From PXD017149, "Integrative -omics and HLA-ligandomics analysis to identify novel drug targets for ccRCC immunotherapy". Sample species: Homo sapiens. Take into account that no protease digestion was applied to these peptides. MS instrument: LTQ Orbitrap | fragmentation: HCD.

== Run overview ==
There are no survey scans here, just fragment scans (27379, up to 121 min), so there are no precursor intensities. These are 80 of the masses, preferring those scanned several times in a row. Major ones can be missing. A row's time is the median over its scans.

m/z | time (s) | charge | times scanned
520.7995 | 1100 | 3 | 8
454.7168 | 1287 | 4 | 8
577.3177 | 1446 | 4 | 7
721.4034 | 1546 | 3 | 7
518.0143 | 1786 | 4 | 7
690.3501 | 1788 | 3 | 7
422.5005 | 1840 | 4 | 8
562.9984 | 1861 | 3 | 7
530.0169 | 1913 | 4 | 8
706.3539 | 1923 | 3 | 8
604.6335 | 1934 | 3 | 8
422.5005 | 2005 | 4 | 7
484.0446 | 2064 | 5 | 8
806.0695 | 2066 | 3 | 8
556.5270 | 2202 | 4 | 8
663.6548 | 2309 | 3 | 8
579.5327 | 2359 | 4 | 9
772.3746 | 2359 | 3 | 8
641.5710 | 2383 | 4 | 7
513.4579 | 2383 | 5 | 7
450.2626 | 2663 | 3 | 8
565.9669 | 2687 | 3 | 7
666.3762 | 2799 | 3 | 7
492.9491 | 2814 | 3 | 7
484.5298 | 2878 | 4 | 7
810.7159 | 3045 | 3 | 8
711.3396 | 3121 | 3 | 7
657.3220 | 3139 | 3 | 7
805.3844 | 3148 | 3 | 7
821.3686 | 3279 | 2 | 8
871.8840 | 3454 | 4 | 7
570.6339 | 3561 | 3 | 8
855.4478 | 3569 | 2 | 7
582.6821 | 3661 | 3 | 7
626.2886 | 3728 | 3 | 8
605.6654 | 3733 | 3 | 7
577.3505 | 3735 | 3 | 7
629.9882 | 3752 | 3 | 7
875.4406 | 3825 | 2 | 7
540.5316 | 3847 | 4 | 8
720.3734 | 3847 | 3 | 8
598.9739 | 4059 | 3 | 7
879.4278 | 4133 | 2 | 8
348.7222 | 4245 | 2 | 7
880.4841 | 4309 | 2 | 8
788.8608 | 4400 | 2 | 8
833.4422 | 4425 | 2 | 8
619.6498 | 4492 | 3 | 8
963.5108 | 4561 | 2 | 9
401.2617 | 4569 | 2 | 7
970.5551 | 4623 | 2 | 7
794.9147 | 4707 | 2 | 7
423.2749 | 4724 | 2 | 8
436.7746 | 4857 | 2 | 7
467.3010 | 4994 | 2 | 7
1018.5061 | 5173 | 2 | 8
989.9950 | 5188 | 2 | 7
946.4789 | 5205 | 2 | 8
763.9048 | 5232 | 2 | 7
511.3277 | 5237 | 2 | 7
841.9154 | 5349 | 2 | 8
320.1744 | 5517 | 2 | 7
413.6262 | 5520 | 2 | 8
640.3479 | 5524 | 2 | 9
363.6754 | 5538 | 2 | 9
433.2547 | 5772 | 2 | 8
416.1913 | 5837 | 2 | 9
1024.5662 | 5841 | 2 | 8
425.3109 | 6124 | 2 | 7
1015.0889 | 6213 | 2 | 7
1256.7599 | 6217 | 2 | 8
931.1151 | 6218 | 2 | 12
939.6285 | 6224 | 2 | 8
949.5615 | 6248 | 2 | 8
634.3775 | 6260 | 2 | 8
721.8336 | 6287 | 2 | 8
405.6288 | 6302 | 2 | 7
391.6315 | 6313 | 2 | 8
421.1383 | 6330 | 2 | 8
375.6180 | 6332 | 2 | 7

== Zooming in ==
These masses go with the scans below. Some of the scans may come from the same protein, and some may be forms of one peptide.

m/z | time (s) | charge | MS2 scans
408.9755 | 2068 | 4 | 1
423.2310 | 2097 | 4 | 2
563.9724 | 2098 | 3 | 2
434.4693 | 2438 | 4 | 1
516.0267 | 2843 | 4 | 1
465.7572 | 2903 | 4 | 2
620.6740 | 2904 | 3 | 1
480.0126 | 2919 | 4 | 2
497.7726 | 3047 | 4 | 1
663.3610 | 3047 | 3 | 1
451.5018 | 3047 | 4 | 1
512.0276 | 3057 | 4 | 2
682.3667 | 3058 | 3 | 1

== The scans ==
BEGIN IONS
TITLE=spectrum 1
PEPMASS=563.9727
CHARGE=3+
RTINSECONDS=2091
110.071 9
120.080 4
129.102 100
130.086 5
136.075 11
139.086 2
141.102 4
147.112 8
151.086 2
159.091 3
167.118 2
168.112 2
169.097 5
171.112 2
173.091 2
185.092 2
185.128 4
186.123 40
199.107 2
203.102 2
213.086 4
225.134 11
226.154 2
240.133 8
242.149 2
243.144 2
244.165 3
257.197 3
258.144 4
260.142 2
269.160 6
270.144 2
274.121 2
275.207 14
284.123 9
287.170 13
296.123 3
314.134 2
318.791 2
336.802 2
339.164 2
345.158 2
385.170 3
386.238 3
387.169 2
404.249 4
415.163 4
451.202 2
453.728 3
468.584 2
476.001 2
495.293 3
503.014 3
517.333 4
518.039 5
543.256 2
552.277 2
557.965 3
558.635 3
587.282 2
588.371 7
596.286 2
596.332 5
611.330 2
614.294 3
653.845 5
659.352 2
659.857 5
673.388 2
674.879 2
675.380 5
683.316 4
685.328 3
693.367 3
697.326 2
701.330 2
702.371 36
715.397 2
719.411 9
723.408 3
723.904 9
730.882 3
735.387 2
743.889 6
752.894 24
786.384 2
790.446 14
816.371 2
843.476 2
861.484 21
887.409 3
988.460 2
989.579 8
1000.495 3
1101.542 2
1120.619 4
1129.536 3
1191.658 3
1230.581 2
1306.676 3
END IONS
Leading candidate: GKTPDAMKAAMALEKK [0.99]
Peak labels: 129.10 (y(1)-H2O); 130.09 (y(1)-NH3); 147.11 (y(1)); 168.11 (b(2)-H2O); 169.10 (b(2)-NH3); 171.11 (int(TP-CO)); 185.09 (int(PD-CO)); 185.13 (int(AL)); 186.12 (b(2)); 199.11 (int(TP)); 213.09 (int(PD)); 240.13 (int(EK-H2O)); 257.20 (y(2)-H2O); 258.14 (int(EK)); 260.14 (int(MK)); 269.16 (b(3)-H2O); 270.14 (b(3)-NH3); 274.12 (int(AAM)); 275.21 (y(2)); 284.12 (int(PDA)); 287.17 (b(3)); 296.12 (int(TPD-H2O)); 314.13 (int(TPD)); 345.16 (int(AAMA)); 385.17 (int(TPDA)); 386.24 (y(3)-H2O); 404.25 (y(3)); 415.16 (int(PDAM)); 468.58 (y(13)^3); 495.29 (y(9)^2); 517.33 (y(4)); 543.26 (b(11)-NH3^2); 552.28 (b(6)-H2O); 557.97 (parent-H2O^3); 588.37 (y(5)); 596.33 (y(11)^2); 614.29 (int(PDAMKA)); 653.85 (y(12)^2); 683.32 (b(7)-H2O); 693.37 (y(13)-H2O^2); 701.33 (b(7)); 702.37 (y(13)^2); 719.41 (y(6)); 743.89 (y(14)-H2O^2); 752.89 (y(14)^2); 790.45 (y(7)); 843.48 (y(8)-H2O); 861.48 (y(8)); 989.58 (y(9)); 1120.62 (y(10)); 1191.66 (y(11)); 1306.68 (y(12))

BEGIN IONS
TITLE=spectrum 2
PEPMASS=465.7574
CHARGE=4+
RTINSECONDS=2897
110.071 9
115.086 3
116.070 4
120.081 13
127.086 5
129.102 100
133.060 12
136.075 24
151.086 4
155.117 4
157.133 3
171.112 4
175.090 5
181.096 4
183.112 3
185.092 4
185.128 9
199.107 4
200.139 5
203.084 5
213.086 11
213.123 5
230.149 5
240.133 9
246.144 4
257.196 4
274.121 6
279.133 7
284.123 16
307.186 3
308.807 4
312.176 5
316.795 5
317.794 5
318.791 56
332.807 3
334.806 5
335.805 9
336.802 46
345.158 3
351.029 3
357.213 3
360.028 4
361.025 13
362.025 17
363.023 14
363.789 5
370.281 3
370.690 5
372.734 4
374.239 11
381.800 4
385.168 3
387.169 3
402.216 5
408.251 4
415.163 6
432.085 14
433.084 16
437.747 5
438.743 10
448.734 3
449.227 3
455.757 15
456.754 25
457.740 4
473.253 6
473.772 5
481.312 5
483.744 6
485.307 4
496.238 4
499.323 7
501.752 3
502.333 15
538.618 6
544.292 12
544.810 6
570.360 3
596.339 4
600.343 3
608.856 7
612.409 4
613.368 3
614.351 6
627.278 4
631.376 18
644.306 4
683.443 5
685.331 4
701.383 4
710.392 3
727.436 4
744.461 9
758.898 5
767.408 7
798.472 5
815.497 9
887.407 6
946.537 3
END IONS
Leading candidate: KTPDAMKAAMALEKKLN [0.99]
Peak labels: 133.06 (y(1)); 213.12 (b(2)-NH3); 230.15 (b(2)); 246.14 (y(2)); 274.12 (int(AAM)); 284.12 (int(PDA)); 307.19 (y(5)-H2O^2); 345.16 (int(AAMA)); 357.21 (y(3)-NH3); 370.28 (int(KKL)); 372.73 (y(6)^2); 374.24 (y(3)); 385.17 (int(TPDA)); 402.22 (int(AMKA)); 408.25 (y(7)^2); 415.16 (int(PDAM)); 448.73 (b(9)-H2O^2); 449.23 (b(9)-NH3^2); 457.74 (b(9)^2); 473.77 (y(8)^2); 485.31 (y(4)-NH3); 496.24 (b(5)-NH3); 499.32 (int(LEKK)); 502.33 (y(4)); 544.29 (y(15)^3); 544.81 (y(10)^2); 600.34 (y(11)-NH3^2); 608.86 (y(11)^2); 613.37 (y(5)-H2O); 614.35 (y(5)-NH3); 627.28 (b(6)-NH3); 631.38 (y(5)); 644.31 (b(6)); 701.38 (y(13)-NH3^2); 727.44 (y(6)-NH3); 744.46 (y(6)); 758.90 (y(14)-NH3^2); 767.41 (y(14)^2); 798.47 (y(7)-NH3); 815.50 (y(7)); 946.54 (y(8))

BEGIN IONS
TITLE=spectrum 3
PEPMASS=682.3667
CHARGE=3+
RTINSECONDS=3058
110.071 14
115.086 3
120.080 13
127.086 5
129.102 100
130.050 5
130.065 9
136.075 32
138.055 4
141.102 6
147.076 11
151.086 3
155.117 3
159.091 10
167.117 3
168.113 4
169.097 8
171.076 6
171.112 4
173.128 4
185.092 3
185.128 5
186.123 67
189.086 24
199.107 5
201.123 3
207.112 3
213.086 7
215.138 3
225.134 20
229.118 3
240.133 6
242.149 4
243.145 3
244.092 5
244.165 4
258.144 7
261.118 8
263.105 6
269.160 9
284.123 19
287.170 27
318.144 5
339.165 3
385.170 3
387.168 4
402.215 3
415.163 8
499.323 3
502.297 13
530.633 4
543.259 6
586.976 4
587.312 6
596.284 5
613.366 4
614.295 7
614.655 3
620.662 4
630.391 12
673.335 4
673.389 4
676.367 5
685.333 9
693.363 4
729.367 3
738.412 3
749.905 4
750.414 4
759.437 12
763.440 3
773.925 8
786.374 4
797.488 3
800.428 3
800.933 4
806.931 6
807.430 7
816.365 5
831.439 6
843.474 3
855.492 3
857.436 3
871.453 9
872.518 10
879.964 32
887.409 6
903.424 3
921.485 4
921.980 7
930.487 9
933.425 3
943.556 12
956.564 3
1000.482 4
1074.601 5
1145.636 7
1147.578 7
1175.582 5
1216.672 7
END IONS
Against scan 1, the neutral mass is about 355.18 Da heavier. The peaks in common include scan 1's b(2) and b(3). Moved by the same mass: that scan's y(1) to 502.30 (y(4) here), y(2) to 630.39 (y(5) here), y(3) to 759.44 (y(6) here), y(4) to 872.52 (y(7) here), y(5) to 943.56 (y(8) here).
Leading candidate: GKTPDAMKAAMALEKKLNQ [0.99]
Peak labels: 130.05 (y(1)-NH3); 147.08 (y(1)); 168.11 (b(2)-H2O); 169.10 (b(2)-NH3); 186.12 (b(2)); 244.09 (y(2)-NH3); 261.12 (y(2)); 269.16 (b(3)-H2O); 284.12 (int(PDA)); 287.17 (b(3)); 385.17 (int(TPDA)); 402.22 (int(AMKA)); 415.16 (int(PDAM)); 499.32 (int(LEKK)); 502.30 (y(4)); 543.26 (b(11)-NH3^2); 586.98 (y(16)^3); 587.31 (y(16)^3 iso1); 613.37 (y(5)-NH3); 614.30 (int(PDAMKA)); 620.66 (y(17)^3); 630.39 (y(5)); 676.37 (parent-H2O^3); 738.41 (y(13)^2); 759.44 (y(6)); 773.93 (y(14)^2); 831.44 (y(15)^2); 855.49 (y(7)-NH3); 871.45 (y(16)-NH3^2); 872.52 (y(7)); 879.96 (y(16)^2); 921.49 (y(17)-H2O^2); 921.98 (y(17)-NH3^2); 930.49 (y(17)^2); 943.56 (y(8)); 1074.60 (y(9)); 1145.64 (y(10)); 1216.67 (y(11))

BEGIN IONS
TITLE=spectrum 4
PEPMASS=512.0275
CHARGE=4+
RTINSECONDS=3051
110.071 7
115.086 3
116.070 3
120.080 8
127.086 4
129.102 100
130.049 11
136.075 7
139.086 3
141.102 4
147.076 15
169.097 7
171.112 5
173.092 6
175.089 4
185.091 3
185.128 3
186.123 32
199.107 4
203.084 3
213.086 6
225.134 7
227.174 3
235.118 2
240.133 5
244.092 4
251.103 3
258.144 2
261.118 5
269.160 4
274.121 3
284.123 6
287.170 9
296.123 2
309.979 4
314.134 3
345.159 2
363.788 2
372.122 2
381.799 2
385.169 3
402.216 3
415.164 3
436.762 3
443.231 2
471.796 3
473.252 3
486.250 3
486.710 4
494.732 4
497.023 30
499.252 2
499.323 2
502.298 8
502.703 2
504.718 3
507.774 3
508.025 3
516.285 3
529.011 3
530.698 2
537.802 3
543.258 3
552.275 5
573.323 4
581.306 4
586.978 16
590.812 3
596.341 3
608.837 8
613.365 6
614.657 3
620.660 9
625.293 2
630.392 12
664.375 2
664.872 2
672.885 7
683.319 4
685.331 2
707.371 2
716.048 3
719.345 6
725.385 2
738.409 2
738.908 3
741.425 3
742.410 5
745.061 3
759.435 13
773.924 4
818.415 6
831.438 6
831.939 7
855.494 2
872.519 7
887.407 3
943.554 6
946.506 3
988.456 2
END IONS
Same neutral mass as scan 3, in a different charge state and at about the same time. Recurring here: that scan's y(6), y(7), y(8), y(13)^2, y(14)^2, y(15)^2, y(16)^3 and y(17)^3.
Leading candidate: GKTPDAMKAAMALEKKLNQ [0.99]
Peak labels: 130.05 (y(1)-NH3); 147.08 (y(1)); 169.10 (b(2)-NH3); 186.12 (b(2)); 244.09 (y(2)-NH3); 261.12 (y(2)); 269.16 (b(3)-H2O); 274.12 (int(AAM)); 284.12 (int(PDA)); 287.17 (b(3)); 296.12 (int(TPD-H2O)); 314.13 (int(TPD)); 345.16 (int(AAMA)); 385.17 (int(TPDA)); 402.22 (int(AMKA)); 415.16 (int(PDAM)); 436.76 (y(7)^2); 486.25 (b(10)^2); 499.25 (b(5)); 499.32 (int(LEKK)); 502.30 (y(4)); 507.77 (parent-NH3^4); 508.03 (parent-NH3^4 iso1); 516.29 (y(14)^3); 537.80 (y(9)^2); 543.26 (b(11)-NH3^2); 552.28 (b(6)-H2O); 573.32 (y(10)^2); 586.98 (y(16)^3); 608.84 (y(11)^2); 613.37 (y(5)-NH3); 620.66 (y(17)^3); 630.39 (y(5)); 664.38 (y(12)-NH3^2); 664.87 (y(12)-NH3^2 iso1); 672.89 (y(12)^2); 683.32 (b(7)-H2O); 738.41 (y(13)^2); 738.91 (y(13)^2 iso1); 741.43 (y(6)-H2O); 742.41 (y(6)-NH3); 759.44 (y(6)); 773.92 (y(14)^2); 831.44 (y(15)^2); 831.94 (y(15)^2 iso1); 855.49 (y(7)-NH3); 872.52 (y(7)); 943.55 (y(8))

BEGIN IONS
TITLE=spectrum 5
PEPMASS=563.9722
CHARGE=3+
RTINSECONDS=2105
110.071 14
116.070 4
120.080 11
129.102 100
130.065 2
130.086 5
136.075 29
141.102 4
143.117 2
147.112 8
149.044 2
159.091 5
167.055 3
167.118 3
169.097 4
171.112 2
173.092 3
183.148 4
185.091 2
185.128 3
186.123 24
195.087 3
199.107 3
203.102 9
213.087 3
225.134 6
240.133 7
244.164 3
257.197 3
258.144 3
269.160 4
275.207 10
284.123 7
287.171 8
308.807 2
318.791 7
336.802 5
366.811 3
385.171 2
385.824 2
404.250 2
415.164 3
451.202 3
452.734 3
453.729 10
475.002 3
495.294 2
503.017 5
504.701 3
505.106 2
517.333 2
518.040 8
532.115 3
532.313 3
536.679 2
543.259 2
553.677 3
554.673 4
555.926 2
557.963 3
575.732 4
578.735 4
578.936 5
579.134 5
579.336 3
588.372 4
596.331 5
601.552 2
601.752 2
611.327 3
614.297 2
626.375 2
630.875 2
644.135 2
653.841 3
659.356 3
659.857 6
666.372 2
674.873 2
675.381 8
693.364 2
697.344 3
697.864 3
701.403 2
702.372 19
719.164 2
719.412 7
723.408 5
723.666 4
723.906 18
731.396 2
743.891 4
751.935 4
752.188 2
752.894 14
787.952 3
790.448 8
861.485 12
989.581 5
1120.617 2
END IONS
Same precursor as scan 1 and at about the same time. Shared peaks include scan 1's y(8), y(9), y(9)^2, y(10), y(11)^2, y(12)^2, y(13)^2 and y(14)^2.
Leading candidate: GKTPDAMKAAMALEKK [0.99]
Peak labels: 129.10 (y(1)-H2O); 130.09 (y(1)-NH3); 147.11 (y(1)); 169.10 (b(2)-NH3); 186.12 (b(2)); 257.20 (y(2)-H2O); 269.16 (b(3)-H2O); 275.21 (y(2)); 284.12 (int(PDA)); 287.17 (b(3)); 385.17 (int(TPDA)); 404.25 (y(3)); 415.16 (int(PDAM)); 495.29 (y(9)^2); 517.33 (y(4)); 543.26 (b(11)-NH3^2); 557.96 (parent-H2O^3); 588.37 (y(5)); 596.33 (y(11)^2); 614.30 (int(PDAMKA)); 653.84 (y(12)^2); 693.36 (y(13)-H2O^2); 701.40 (y(6)-H2O); 702.37 (y(13)^2); 719.41 (y(6)); 743.89 (y(14)-H2O^2); 752.89 (y(14)^2); 790.45 (y(7)); 861.49 (y(8)); 989.58 (y(9)); 1120.62 (y(10))

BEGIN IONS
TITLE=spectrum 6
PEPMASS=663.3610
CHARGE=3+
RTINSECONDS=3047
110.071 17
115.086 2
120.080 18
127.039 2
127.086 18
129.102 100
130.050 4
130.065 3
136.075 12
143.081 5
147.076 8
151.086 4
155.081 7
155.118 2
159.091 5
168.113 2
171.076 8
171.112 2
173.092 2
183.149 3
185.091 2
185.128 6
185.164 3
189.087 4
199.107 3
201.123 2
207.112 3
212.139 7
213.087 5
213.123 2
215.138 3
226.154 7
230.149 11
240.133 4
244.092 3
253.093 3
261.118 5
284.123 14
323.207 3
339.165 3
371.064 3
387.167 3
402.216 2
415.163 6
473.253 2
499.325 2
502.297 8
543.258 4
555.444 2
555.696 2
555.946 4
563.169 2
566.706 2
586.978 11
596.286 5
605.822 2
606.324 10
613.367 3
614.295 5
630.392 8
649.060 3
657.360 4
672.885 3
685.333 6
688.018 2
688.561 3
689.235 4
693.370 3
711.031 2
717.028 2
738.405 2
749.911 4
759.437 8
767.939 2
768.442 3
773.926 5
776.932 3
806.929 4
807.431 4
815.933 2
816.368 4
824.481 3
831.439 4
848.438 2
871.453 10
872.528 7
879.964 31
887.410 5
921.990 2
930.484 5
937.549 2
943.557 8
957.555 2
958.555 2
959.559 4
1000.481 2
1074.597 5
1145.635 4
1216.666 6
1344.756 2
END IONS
Compared with scan 3, the neutral mass is about 57.02 Da lighter. Recurring here: scan 3's y(10), y(11), y(13)^2, y(14)^2, y(15)^2, y(16)^2, y(16)^3 and y(17)^2. Shifted by that mass: that scan's b(3) to 230.15 (b(2) here).
Leading candidate: KTPDAMKAAMALEKKLNQ [0.99]
Peak labels: 130.05 (y(1)-NH3); 147.08 (y(1)); 212.14 (b(2)-H2O); 213.12 (b(2)-NH3); 230.15 (b(2)); 244.09 (y(2)-NH3); 261.12 (y(2)); 284.12 (int(PDA)); 402.22 (int(AMKA)); 415.16 (int(PDAM)); 499.33 (int(LEKK)); 502.30 (y(4)); 543.26 (int(PDAMK)); 586.98 (y(16)^3); 606.32 (b(12)-H2O^2); 613.37 (y(5)-NH3); 614.30 (int(PDAMKA)); 630.39 (y(5)); 657.36 (parent-H2O^3); 672.89 (y(12)^2); 738.41 (y(13)^2); 759.44 (y(6)); 773.93 (y(14)^2); 831.44 (y(15)^2); 871.45 (y(16)-NH3^2); 872.53 (y(7)); 879.96 (y(16)^2); 930.48 (y(17)^2); 943.56 (y(8)); 1074.60 (y(9)); 1145.64 (y(10)); 1216.67 (y(11)); 1344.76 (y(12))

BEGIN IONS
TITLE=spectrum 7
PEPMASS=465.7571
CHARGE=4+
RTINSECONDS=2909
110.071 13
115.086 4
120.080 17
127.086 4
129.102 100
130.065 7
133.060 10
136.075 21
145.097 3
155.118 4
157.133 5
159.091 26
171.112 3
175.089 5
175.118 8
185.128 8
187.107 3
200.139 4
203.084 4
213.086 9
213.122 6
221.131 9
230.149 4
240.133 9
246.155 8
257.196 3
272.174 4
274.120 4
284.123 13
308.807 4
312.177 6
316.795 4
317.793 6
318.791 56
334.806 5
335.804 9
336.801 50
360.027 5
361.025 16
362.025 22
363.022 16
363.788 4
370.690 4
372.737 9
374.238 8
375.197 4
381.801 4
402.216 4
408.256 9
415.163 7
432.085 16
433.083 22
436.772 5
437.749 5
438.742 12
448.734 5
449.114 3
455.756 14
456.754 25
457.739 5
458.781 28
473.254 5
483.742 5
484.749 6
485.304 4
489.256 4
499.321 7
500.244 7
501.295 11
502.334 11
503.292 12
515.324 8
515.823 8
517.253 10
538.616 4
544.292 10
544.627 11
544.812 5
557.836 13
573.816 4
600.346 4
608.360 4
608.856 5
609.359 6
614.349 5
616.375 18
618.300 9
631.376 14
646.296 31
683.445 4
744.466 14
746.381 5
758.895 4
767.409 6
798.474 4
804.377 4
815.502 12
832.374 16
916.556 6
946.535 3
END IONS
Same precursor as scan 2 and at about the same time. Shared peaks include scan 2's y(6)^2, y(7), y(7)^2, y(8), y(10)^2, y(11)^2, y(14)^2 and y(15)^3.
Leading candidate: KTPDAMKAAMALEKKLN [0.99]
Peak labels: 133.06 (y(1)); 213.12 (b(2)-NH3); 230.15 (b(2)); 372.74 (y(6)^2); 374.24 (y(3)); 408.26 (y(7)^2); 448.73 (b(9)-H2O^2); 457.74 (b(9)^2); 485.30 (y(4)-NH3); 502.33 (y(4)); 544.29 (y(15)^3); 544.63 (y(15)^3 iso1); 544.81 (y(10)^2); 600.35 (y(11)-NH3^2); 608.86 (y(11)^2); 609.36 (y(11)^2 iso1); 614.35 (y(5)-NH3); 631.38 (y(5)); 744.47 (y(6)); 758.90 (y(14)-NH3^2); 767.41 (y(14)^2); 798.47 (y(7)-NH3); 815.50 (y(7)); 946.54 (y(8))

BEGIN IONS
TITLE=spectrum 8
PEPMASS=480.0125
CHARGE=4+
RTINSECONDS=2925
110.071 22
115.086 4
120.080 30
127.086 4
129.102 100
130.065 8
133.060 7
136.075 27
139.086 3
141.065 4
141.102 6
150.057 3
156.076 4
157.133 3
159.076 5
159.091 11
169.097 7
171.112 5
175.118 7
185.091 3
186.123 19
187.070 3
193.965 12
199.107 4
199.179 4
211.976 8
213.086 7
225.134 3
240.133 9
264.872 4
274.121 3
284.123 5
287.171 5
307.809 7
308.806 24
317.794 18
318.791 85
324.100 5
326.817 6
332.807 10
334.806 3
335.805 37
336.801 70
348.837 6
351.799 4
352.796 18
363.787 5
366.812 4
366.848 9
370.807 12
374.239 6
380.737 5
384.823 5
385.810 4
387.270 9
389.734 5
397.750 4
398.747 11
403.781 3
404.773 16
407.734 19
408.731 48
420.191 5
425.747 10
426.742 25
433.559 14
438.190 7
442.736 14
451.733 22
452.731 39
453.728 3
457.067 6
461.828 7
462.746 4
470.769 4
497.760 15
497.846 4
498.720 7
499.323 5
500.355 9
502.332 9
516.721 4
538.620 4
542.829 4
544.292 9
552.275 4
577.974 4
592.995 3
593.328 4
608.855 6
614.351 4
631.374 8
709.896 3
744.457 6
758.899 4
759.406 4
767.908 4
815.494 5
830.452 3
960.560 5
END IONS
Compared with scan 2, the neutral mass is about 57.02 Da heavier. The peaks in common include that scan's y(1), y(3), y(4), y(5), y(6), y(7), y(11)^2 and y(15)^3. Shifted by that mass: that scan's b(2) to 287.17 (b(3) here).
Leading candidate: GKTPDAMKAAMALEKKLN [0.90]
Peak labels: 133.06 (y(1)); 169.10 (b(2)-NH3); 186.12 (b(2)); 287.17 (b(3)); 374.24 (y(3)); 502.33 (y(4)); 544.29 (y(15)^3); 552.28 (b(6)-H2O); 577.97 (y(16)^3); 608.86 (y(11)^2); 614.35 (y(5)-NH3); 631.37 (y(5)); 709.90 (y(13)^2); 744.46 (y(6)); 758.90 (y(14)-NH3^2); 759.41 (y(14)-NH3^2 iso1); 815.49 (y(7))

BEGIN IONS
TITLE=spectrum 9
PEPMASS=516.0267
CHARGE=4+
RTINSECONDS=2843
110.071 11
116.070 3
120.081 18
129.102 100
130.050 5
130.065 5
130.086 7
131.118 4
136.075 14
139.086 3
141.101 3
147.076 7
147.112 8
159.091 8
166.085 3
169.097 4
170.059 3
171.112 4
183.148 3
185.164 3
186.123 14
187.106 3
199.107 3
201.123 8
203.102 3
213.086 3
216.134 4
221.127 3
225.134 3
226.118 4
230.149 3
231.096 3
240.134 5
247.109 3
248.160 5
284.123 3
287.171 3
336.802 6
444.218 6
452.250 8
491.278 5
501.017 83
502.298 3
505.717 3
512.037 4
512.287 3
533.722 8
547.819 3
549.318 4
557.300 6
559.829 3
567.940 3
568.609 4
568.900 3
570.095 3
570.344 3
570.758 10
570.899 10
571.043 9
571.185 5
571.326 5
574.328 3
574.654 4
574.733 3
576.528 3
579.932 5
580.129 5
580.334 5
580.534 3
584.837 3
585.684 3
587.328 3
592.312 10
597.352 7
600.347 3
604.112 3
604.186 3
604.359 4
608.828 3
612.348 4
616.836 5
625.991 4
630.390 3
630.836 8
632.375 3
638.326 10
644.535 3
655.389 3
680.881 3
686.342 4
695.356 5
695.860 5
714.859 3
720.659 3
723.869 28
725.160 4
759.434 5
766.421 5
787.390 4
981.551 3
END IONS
Against scan 4, the neutral mass is about 16.00 Da heavier. The peaks in common include that scan's b(2), b(3), y(1), y(4), y(5) and y(6). Shifted by that mass, divided by the ion's charge: that scan's y(11)^2 to 616.84, y(12)^2 to 680.88, y(16)^3 to 592.31, y(17)^3 to 625.99.
Leading candidate: GKTPDAMKAAM(+15.99)ALEKKLNQ [0.90]
Peak labels: 130.05 (y(1)-NH3); 147.08 (y(1)); 169.10 (b(2)-NH3); 186.12 (b(2)); 287.17 (b(3)); 502.30 (y(4)); 584.84 (y(11)-CH4SO^2); 592.31 (y(16)^3); 616.84 (y(11)^2); 625.99 (y(17)^3); 630.39 (y(5)); 680.88 (y(12)^2); 759.43 (y(6))
Looks chimeric with: VGEFRAVTELGRPD, 3+, precursor 515.94. Ions: 231.10 (y(2)); 444.22 (y(4)); 557.30 (y(5)); 686.34 (y(6)); 787.39 (y(7))

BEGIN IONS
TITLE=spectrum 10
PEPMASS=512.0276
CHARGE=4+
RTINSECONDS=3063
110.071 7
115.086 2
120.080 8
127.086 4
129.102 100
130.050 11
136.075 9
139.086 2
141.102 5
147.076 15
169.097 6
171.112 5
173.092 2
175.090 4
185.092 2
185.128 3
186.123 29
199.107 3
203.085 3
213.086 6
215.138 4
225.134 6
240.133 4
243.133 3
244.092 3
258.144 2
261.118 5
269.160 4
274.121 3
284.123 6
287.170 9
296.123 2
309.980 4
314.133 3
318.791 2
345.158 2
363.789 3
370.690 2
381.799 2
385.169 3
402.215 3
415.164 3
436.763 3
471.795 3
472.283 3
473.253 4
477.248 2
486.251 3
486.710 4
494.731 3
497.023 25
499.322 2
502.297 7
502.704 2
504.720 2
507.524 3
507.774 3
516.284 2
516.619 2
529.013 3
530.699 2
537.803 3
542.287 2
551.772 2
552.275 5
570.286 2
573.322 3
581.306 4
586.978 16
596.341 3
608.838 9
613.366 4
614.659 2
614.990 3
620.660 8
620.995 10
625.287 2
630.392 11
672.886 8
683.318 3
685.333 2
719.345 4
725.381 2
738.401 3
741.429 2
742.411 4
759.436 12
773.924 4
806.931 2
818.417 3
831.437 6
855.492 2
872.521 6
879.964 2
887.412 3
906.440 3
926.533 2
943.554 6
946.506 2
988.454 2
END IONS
The same precursor as scan 4 and at about the same time. Recurring here: that scan's y(11)^2, y(12)^2, y(13)^2, y(14)^2, y(14)^3, y(15)^2, y(16)^3 and y(17)^3.
Leading candidate: GKTPDAMKAAMALEKKLNQ [0.99]
Peak labels: 130.05 (y(1)-NH3); 147.08 (y(1)); 169.10 (b(2)-NH3); 171.11 (int(TP-CO)); 175.09 (int(AM-CO)); 185.09 (int(PD-CO)); 185.13 (int(AL)); 186.12 (b(2)); 199.11 (int(TP)); 203.09 (int(AM)); 213.09 (int(PD)); 215.14 (int(LE-CO)); 240.13 (int(EK-H2O)); 243.13 (int(LE)); 244.09 (y(2)-NH3); 258.14 (int(EK)); 261.12 (y(2)); 269.16 (b(3)-H2O); 274.12 (int(AAM)); 284.12 (int(PDA)); 287.17 (b(3)); 296.12 (int(TPD-H2O)); 314.13 (int(TPD)); 345.16 (int(AAMA)); 385.17 (int(TPDA)); 402.22 (int(AMKA)); 415.16 (int(PDAM)); 436.76 (y(7)^2); 472.28 (y(8)^2); 477.25 (b(10)-H2O^2); 486.25 (b(10)^2); 499.32 (int(LEKK)); 502.30 (y(4)); 507.52 (parent-H2O^4); 507.77 (parent-NH3^4); 516.28 (y(14)^3); 516.62 (y(14)^3 iso1); 537.80 (y(9)^2); 551.77 (b(11)^2); 552.28 (b(6)-H2O); 570.29 (b(6)); 573.32 (y(10)^2); 586.98 (y(16)^3); 608.84 (y(11)^2); 613.37 (y(5)-NH3); 620.66 (y(17)^3); 621.00 (y(17)^3 iso1); 630.39 (y(5)); 672.89 (y(12)^2); 683.32 (b(7)-H2O); 738.40 (y(13)^2); 741.43 (y(6)-H2O); 742.41 (y(6)-NH3); 759.44 (y(6)); 773.92 (y(14)^2); 831.44 (y(15)^2); 855.49 (y(7)-NH3); 872.52 (y(7)); 879.96 (y(16)^2); 926.53 (y(8)-NH3); 943.55 (y(8))

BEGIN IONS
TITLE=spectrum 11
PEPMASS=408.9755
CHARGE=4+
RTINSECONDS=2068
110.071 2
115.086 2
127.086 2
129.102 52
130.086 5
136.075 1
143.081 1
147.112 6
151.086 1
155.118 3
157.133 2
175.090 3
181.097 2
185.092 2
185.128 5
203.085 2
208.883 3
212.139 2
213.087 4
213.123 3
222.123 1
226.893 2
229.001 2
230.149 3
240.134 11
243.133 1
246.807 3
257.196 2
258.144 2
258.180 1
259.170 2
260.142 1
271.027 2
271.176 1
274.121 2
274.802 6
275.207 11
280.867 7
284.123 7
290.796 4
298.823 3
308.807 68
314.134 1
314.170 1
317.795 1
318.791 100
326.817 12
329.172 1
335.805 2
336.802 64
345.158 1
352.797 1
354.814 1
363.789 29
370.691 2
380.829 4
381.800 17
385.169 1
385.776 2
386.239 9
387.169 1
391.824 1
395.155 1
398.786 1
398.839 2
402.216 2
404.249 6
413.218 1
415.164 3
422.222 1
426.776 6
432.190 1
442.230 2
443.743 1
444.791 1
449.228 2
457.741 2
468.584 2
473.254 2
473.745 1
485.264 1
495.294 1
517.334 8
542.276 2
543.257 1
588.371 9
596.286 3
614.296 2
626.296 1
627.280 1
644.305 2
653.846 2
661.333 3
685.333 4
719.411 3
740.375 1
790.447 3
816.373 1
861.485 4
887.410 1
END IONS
Against scan 5, this peptide measures about 57.02 Da lighter. Recurring here: that scan's y(3), y(4), y(5), y(6), y(7), y(8), y(9)^2 and y(12)^2. Moved by the same mass: that scan's b(3) to 230.15 (b(2) here).
Leading candidate: KTPDAMKAAMALEKK [0.99]
Peak labels: 129.10 (y(1)-H2O); 130.09 (y(1)-NH3); 147.11 (y(1)); 212.14 (b(2)-H2O); 213.12 (b(2)-NH3); 230.15 (b(2)); 257.20 (y(2)-H2O); 258.18 (y(2)-NH3); 259.17 (y(4)^2); 275.21 (y(2)); 386.24 (y(3)-H2O); 404.25 (y(3)); 413.22 (b(8)-H2O^2); 422.22 (b(8)^2); 442.23 (b(4)); 449.23 (b(9)-NH3^2); 457.74 (b(9)^2); 468.58 (y(13)^3); 495.29 (y(9)^2); 517.33 (y(4)); 588.37 (y(5)); 626.30 (b(6)-H2O); 627.28 (b(6)-NH3); 644.31 (b(6)); 653.85 (y(12)^2); 719.41 (y(6)); 790.45 (y(7)); 861.49 (y(8))

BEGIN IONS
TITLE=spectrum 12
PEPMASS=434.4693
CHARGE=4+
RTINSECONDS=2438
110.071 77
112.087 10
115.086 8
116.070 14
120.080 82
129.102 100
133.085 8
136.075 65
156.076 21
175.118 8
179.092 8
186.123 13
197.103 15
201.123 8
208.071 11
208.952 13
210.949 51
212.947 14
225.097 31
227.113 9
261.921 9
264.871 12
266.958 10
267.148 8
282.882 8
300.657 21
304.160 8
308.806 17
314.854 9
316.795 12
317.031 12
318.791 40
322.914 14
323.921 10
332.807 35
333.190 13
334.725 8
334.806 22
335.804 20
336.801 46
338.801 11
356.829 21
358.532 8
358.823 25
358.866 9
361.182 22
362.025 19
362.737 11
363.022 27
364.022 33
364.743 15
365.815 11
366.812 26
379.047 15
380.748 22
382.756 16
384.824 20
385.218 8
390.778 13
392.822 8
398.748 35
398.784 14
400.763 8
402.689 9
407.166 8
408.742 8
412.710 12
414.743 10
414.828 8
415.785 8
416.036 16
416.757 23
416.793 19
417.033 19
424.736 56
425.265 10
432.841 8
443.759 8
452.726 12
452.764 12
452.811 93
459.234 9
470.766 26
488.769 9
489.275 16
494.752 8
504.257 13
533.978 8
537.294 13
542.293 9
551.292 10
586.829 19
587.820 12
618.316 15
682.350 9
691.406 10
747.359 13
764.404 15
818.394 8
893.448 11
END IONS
Leading candidate: SHFFRELAEEKREG [0.99]
Peak labels: 110.07 (H immonium); 112.09 (R-NH3 immonium); 120.08 (F immonium); 197.10 (a(2)); 225.10 (b(2)); 300.66 (y(5)-H2O^2); 361.18 (y(3)); 402.69 (b(6)^2); 412.71 (y(13)^4); 459.23 (b(7)^2); 489.28 (y(4)); 494.75 (b(8)^2); 504.26 (y(12)^3); 618.32 (y(5)); 682.35 (y(11)^2); 747.36 (y(6)); 818.39 (y(7))

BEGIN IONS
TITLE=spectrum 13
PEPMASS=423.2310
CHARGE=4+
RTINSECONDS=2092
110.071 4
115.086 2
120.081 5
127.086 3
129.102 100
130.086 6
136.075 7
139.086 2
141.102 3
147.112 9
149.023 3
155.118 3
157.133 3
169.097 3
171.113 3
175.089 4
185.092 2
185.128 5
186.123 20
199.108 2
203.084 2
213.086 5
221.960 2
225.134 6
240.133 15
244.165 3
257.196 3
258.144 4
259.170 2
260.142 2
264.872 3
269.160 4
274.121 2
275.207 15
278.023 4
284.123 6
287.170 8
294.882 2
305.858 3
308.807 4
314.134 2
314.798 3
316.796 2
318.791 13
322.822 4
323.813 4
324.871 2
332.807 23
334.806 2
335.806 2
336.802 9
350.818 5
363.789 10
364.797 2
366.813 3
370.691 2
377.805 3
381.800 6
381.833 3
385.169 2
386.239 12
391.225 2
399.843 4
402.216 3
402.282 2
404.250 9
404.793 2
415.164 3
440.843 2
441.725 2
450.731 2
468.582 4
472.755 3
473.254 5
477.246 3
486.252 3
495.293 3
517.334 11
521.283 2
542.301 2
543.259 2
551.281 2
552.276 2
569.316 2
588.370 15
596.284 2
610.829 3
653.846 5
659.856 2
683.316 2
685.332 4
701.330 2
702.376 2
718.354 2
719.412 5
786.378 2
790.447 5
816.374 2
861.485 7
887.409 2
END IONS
The same neutral mass as scan 5, in a different charge state and at about the same time. Shared peaks include scan 5's y(4), y(5), y(6), y(7), y(8), y(9)^2, y(12)^2 and y(13)^2.
Leading candidate: GKTPDAMKAAMALEKK [0.99]
Peak labels: 129.10 (y(1)-H2O); 130.09 (y(1)-NH3); 147.11 (y(1)); 169.10 (b(2)-NH3); 186.12 (b(2)); 257.20 (y(2)-H2O); 259.17 (y(4)^2); 269.16 (b(3)-H2O); 274.12 (int(AAM)); 275.21 (y(2)); 284.12 (int(PDA)); 287.17 (b(3)); 314.13 (int(TPD)); 385.17 (int(TPDA)); 386.24 (y(3)-H2O); 402.22 (int(AMKA)); 404.25 (y(3)); 415.16 (int(PDAM)); 441.73 (b(9)-H2O^2); 450.73 (b(9)^2); 468.58 (y(13)^3); 477.25 (b(10)-H2O^2); 486.25 (b(10)^2); 495.29 (y(9)^2); 517.33 (y(4)); 543.26 (b(11)-NH3^2); 552.28 (b(6)-H2O); 588.37 (y(5)); 653.85 (y(12)^2); 683.32 (b(7)-H2O); 701.33 (b(7)); 702.38 (y(13)^2); 719.41 (y(6)); 790.45 (y(7)); 861.49 (y(8))

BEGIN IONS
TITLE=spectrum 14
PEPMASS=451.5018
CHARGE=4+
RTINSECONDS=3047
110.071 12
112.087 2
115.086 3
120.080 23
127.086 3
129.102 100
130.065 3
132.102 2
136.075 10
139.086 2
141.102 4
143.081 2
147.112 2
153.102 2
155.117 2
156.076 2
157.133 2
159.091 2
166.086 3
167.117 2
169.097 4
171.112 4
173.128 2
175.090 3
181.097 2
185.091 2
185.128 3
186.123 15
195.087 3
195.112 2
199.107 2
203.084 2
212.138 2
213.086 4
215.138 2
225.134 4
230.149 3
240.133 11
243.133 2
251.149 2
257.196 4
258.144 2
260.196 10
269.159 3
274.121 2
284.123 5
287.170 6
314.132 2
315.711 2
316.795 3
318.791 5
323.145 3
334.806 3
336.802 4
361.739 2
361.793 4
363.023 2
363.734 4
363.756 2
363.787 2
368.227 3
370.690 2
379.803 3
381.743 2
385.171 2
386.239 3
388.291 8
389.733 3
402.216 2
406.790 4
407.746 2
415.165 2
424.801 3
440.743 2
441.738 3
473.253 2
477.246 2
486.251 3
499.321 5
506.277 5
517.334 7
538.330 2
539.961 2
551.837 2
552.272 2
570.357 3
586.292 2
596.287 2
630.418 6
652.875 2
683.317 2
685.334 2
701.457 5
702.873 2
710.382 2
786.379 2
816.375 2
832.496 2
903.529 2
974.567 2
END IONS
Against scan 1, the neutral mass is about 113.08 Da heavier. The peaks in common include scan 1's b(2) and b(3). Moved by the same mass: scan 1's y(1) to 260.20 (y(2) here), y(2) to 388.29 (y(3) here), y(3) to 517.33 (y(4) here), y(4) to 630.42 (y(5) here), y(5) to 701.46 (y(6) here).
Leading candidate: GKTPDAMKAAMALEKKL [0.99]
Peak labels: 132.10 (y(1)); 169.10 (b(2)-NH3); 186.12 (b(2)); 260.20 (y(2)); 269.16 (b(3)-H2O); 274.12 (int(AAM)); 284.12 (int(PDA)); 287.17 (b(3)); 314.13 (int(TPD)); 315.71 (y(5)^2); 368.23 (y(10)^3); 385.17 (int(TPDA)); 386.24 (int(EKK)); 388.29 (y(3)); 402.22 (int(AMKA)); 407.75 (y(7)-H2O^2); 415.17 (int(PDAM)); 477.25 (b(10)-H2O^2); 486.25 (b(10)^2); 499.32 (y(4)-H2O); 506.28 (y(14)^3); 517.33 (y(4)); 539.96 (y(15)^3); 551.84 (y(10)^2); 552.27 (b(6)-H2O); 630.42 (y(5)); 652.88 (y(12)^2); 683.32 (b(7)-H2O); 701.46 (y(6)); 710.38 (y(13)^2); 832.50 (y(7)); 903.53 (y(8)); 974.57 (y(9))

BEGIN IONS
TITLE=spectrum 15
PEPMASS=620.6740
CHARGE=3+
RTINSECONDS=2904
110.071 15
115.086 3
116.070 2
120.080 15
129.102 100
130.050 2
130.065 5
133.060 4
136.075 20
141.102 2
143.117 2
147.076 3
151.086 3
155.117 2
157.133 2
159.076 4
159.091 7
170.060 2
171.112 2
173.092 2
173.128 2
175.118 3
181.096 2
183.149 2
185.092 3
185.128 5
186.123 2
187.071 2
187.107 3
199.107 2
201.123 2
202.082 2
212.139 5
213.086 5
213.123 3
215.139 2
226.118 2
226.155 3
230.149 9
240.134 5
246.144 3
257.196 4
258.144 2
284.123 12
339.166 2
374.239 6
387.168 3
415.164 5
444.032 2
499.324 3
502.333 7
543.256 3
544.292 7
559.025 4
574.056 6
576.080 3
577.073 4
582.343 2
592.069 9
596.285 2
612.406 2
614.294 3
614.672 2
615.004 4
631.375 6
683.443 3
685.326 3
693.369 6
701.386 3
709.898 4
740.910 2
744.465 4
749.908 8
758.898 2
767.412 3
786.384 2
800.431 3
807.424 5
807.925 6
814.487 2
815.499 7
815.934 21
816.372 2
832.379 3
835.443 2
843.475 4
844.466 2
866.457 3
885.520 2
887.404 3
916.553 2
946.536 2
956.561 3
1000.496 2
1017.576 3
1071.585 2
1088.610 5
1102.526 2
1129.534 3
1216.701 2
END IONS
The same neutral mass as scan 2, in a different charge state and at about the same time. Recurring here: scan 2's y(3), y(4), y(5), y(6), y(7), y(8), y(14)^2 and y(15)^3.
Leading candidate: KTPDAMKAAMALEKKLN [0.99]
Peak labels: 133.06 (y(1)); 212.14 (b(2)-H2O); 213.12 (b(2)-NH3); 230.15 (b(2)); 246.14 (y(2)); 284.12 (int(PDA)); 374.24 (y(3)); 415.16 (int(PDAM)); 499.32 (int(LEKK)); 502.33 (y(4)); 543.26 (int(PDAMK)); 544.29 (y(15)^3); 614.29 (int(PDAMKA)); 614.67 (parent-H2O^3); 631.38 (y(5)); 701.39 (y(13)-NH3^2); 709.90 (y(13)^2); 744.47 (y(6)); 758.90 (y(14)-NH3^2); 767.41 (y(14)^2); 807.42 (y(15)-NH3^2); 807.93 (y(15)-NH3^2 iso1); 815.50 (y(7)); 815.93 (y(15)^2); 866.46 (y(16)^2); 946.54 (y(8)); 1017.58 (y(9)); 1071.59 (y(10)-NH3); 1088.61 (y(10)); 1216.70 (y(11))

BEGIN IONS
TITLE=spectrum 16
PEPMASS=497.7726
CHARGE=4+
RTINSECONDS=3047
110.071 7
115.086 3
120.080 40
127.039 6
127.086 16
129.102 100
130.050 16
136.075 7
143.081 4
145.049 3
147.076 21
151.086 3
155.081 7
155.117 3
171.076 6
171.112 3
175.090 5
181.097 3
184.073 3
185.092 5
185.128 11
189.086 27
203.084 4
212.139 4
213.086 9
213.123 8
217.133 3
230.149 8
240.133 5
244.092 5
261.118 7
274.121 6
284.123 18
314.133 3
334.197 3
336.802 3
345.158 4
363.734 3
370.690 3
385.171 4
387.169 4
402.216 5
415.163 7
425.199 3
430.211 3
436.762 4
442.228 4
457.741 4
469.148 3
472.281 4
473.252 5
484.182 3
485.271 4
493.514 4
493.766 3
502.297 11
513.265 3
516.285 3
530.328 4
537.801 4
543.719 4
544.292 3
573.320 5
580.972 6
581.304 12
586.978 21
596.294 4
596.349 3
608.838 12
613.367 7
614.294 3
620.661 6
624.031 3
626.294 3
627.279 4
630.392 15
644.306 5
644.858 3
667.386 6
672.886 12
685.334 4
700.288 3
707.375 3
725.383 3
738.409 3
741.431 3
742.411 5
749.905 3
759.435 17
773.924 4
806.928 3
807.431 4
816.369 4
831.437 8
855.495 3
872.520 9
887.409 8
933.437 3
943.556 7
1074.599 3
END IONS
Same neutral mass as scan 6, in a different charge state and at about the same time. The peaks in common include that scan's y(7), y(8), y(9), y(12)^2, y(13)^2, y(14)^2, y(15)^2 and y(16)^3.
Leading candidate: KTPDAMKAAMALEKKLNQ [0.99]
Peak labels: 130.05 (y(1)-NH3); 147.08 (y(1)); 212.14 (b(2)-H2O); 213.12 (b(2)-NH3); 230.15 (b(2)); 244.09 (y(2)-NH3); 261.12 (y(2)); 274.12 (int(AAM)); 284.12 (int(PDA)); 314.13 (int(TPD)); 345.16 (int(AAMA)); 385.17 (int(TPDA)); 402.22 (int(AMKA)); 415.16 (int(PDAM)); 425.20 (b(4)-NH3); 436.76 (y(7)^2); 442.23 (b(4)); 457.74 (b(9)^2); 472.28 (y(8)^2); 485.27 (y(4)-NH3); 493.51 (parent-NH3^4); 493.77 (parent-NH3^4 iso1); 502.30 (y(4)); 513.27 (b(5)); 516.29 (y(14)^3); 537.80 (y(9)^2); 573.32 (y(10)^2); 586.98 (y(16)^3); 608.84 (y(11)^2); 613.37 (y(5)-NH3); 614.29 (int(PDAMKA)); 620.66 (y(17)^3); 626.29 (b(6)-H2O); 627.28 (b(6)-NH3); 630.39 (y(5)); 644.31 (b(6)); 672.89 (y(12)^2); 738.41 (y(13)^2); 742.41 (y(6)-NH3); 759.44 (y(6)); 773.92 (y(14)^2); 831.44 (y(15)^2); 855.50 (y(7)-NH3); 872.52 (y(7)); 943.56 (y(8)); 1074.60 (y(9))

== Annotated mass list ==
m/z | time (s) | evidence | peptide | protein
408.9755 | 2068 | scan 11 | KTPDAMKAAMALEKK | FTL
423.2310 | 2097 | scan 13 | GKTPDAMKAAMALEKK | FTL
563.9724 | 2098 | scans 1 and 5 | GKTPDAMKAAMALEKK | FTL
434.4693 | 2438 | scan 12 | SHFFRELAEEKREG | FTL
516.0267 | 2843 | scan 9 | GKTPDAMKAAM(+15.99)ALEKKLNQ | FTL
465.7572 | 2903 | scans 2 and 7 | KTPDAMKAAMALEKKLN | FTL
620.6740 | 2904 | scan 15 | KTPDAMKAAMALEKKLN | FTL
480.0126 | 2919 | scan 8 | GKTPDAMKAAMALEKKLN | FTL
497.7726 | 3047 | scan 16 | KTPDAMKAAMALEKKLNQ | FTL
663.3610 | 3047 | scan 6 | KTPDAMKAAMALEKKLNQ | FTL
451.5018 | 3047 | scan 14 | GKTPDAMKAAMALEKKL | FTL
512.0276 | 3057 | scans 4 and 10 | GKTPDAMKAAMALEKKLNQ | FTL
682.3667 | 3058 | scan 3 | GKTPDAMKAAMALEKKLNQ | FTL

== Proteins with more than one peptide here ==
- Scans 1, 2, 3, 4, 5, 6, 7, 8, 9, 10, 11, 12, 13, 14, 15 and 16: 8 peptides of Ferritin light chain (FTL, P02792). These scans cover residues 49-62 and 91-109 of its 175 residues.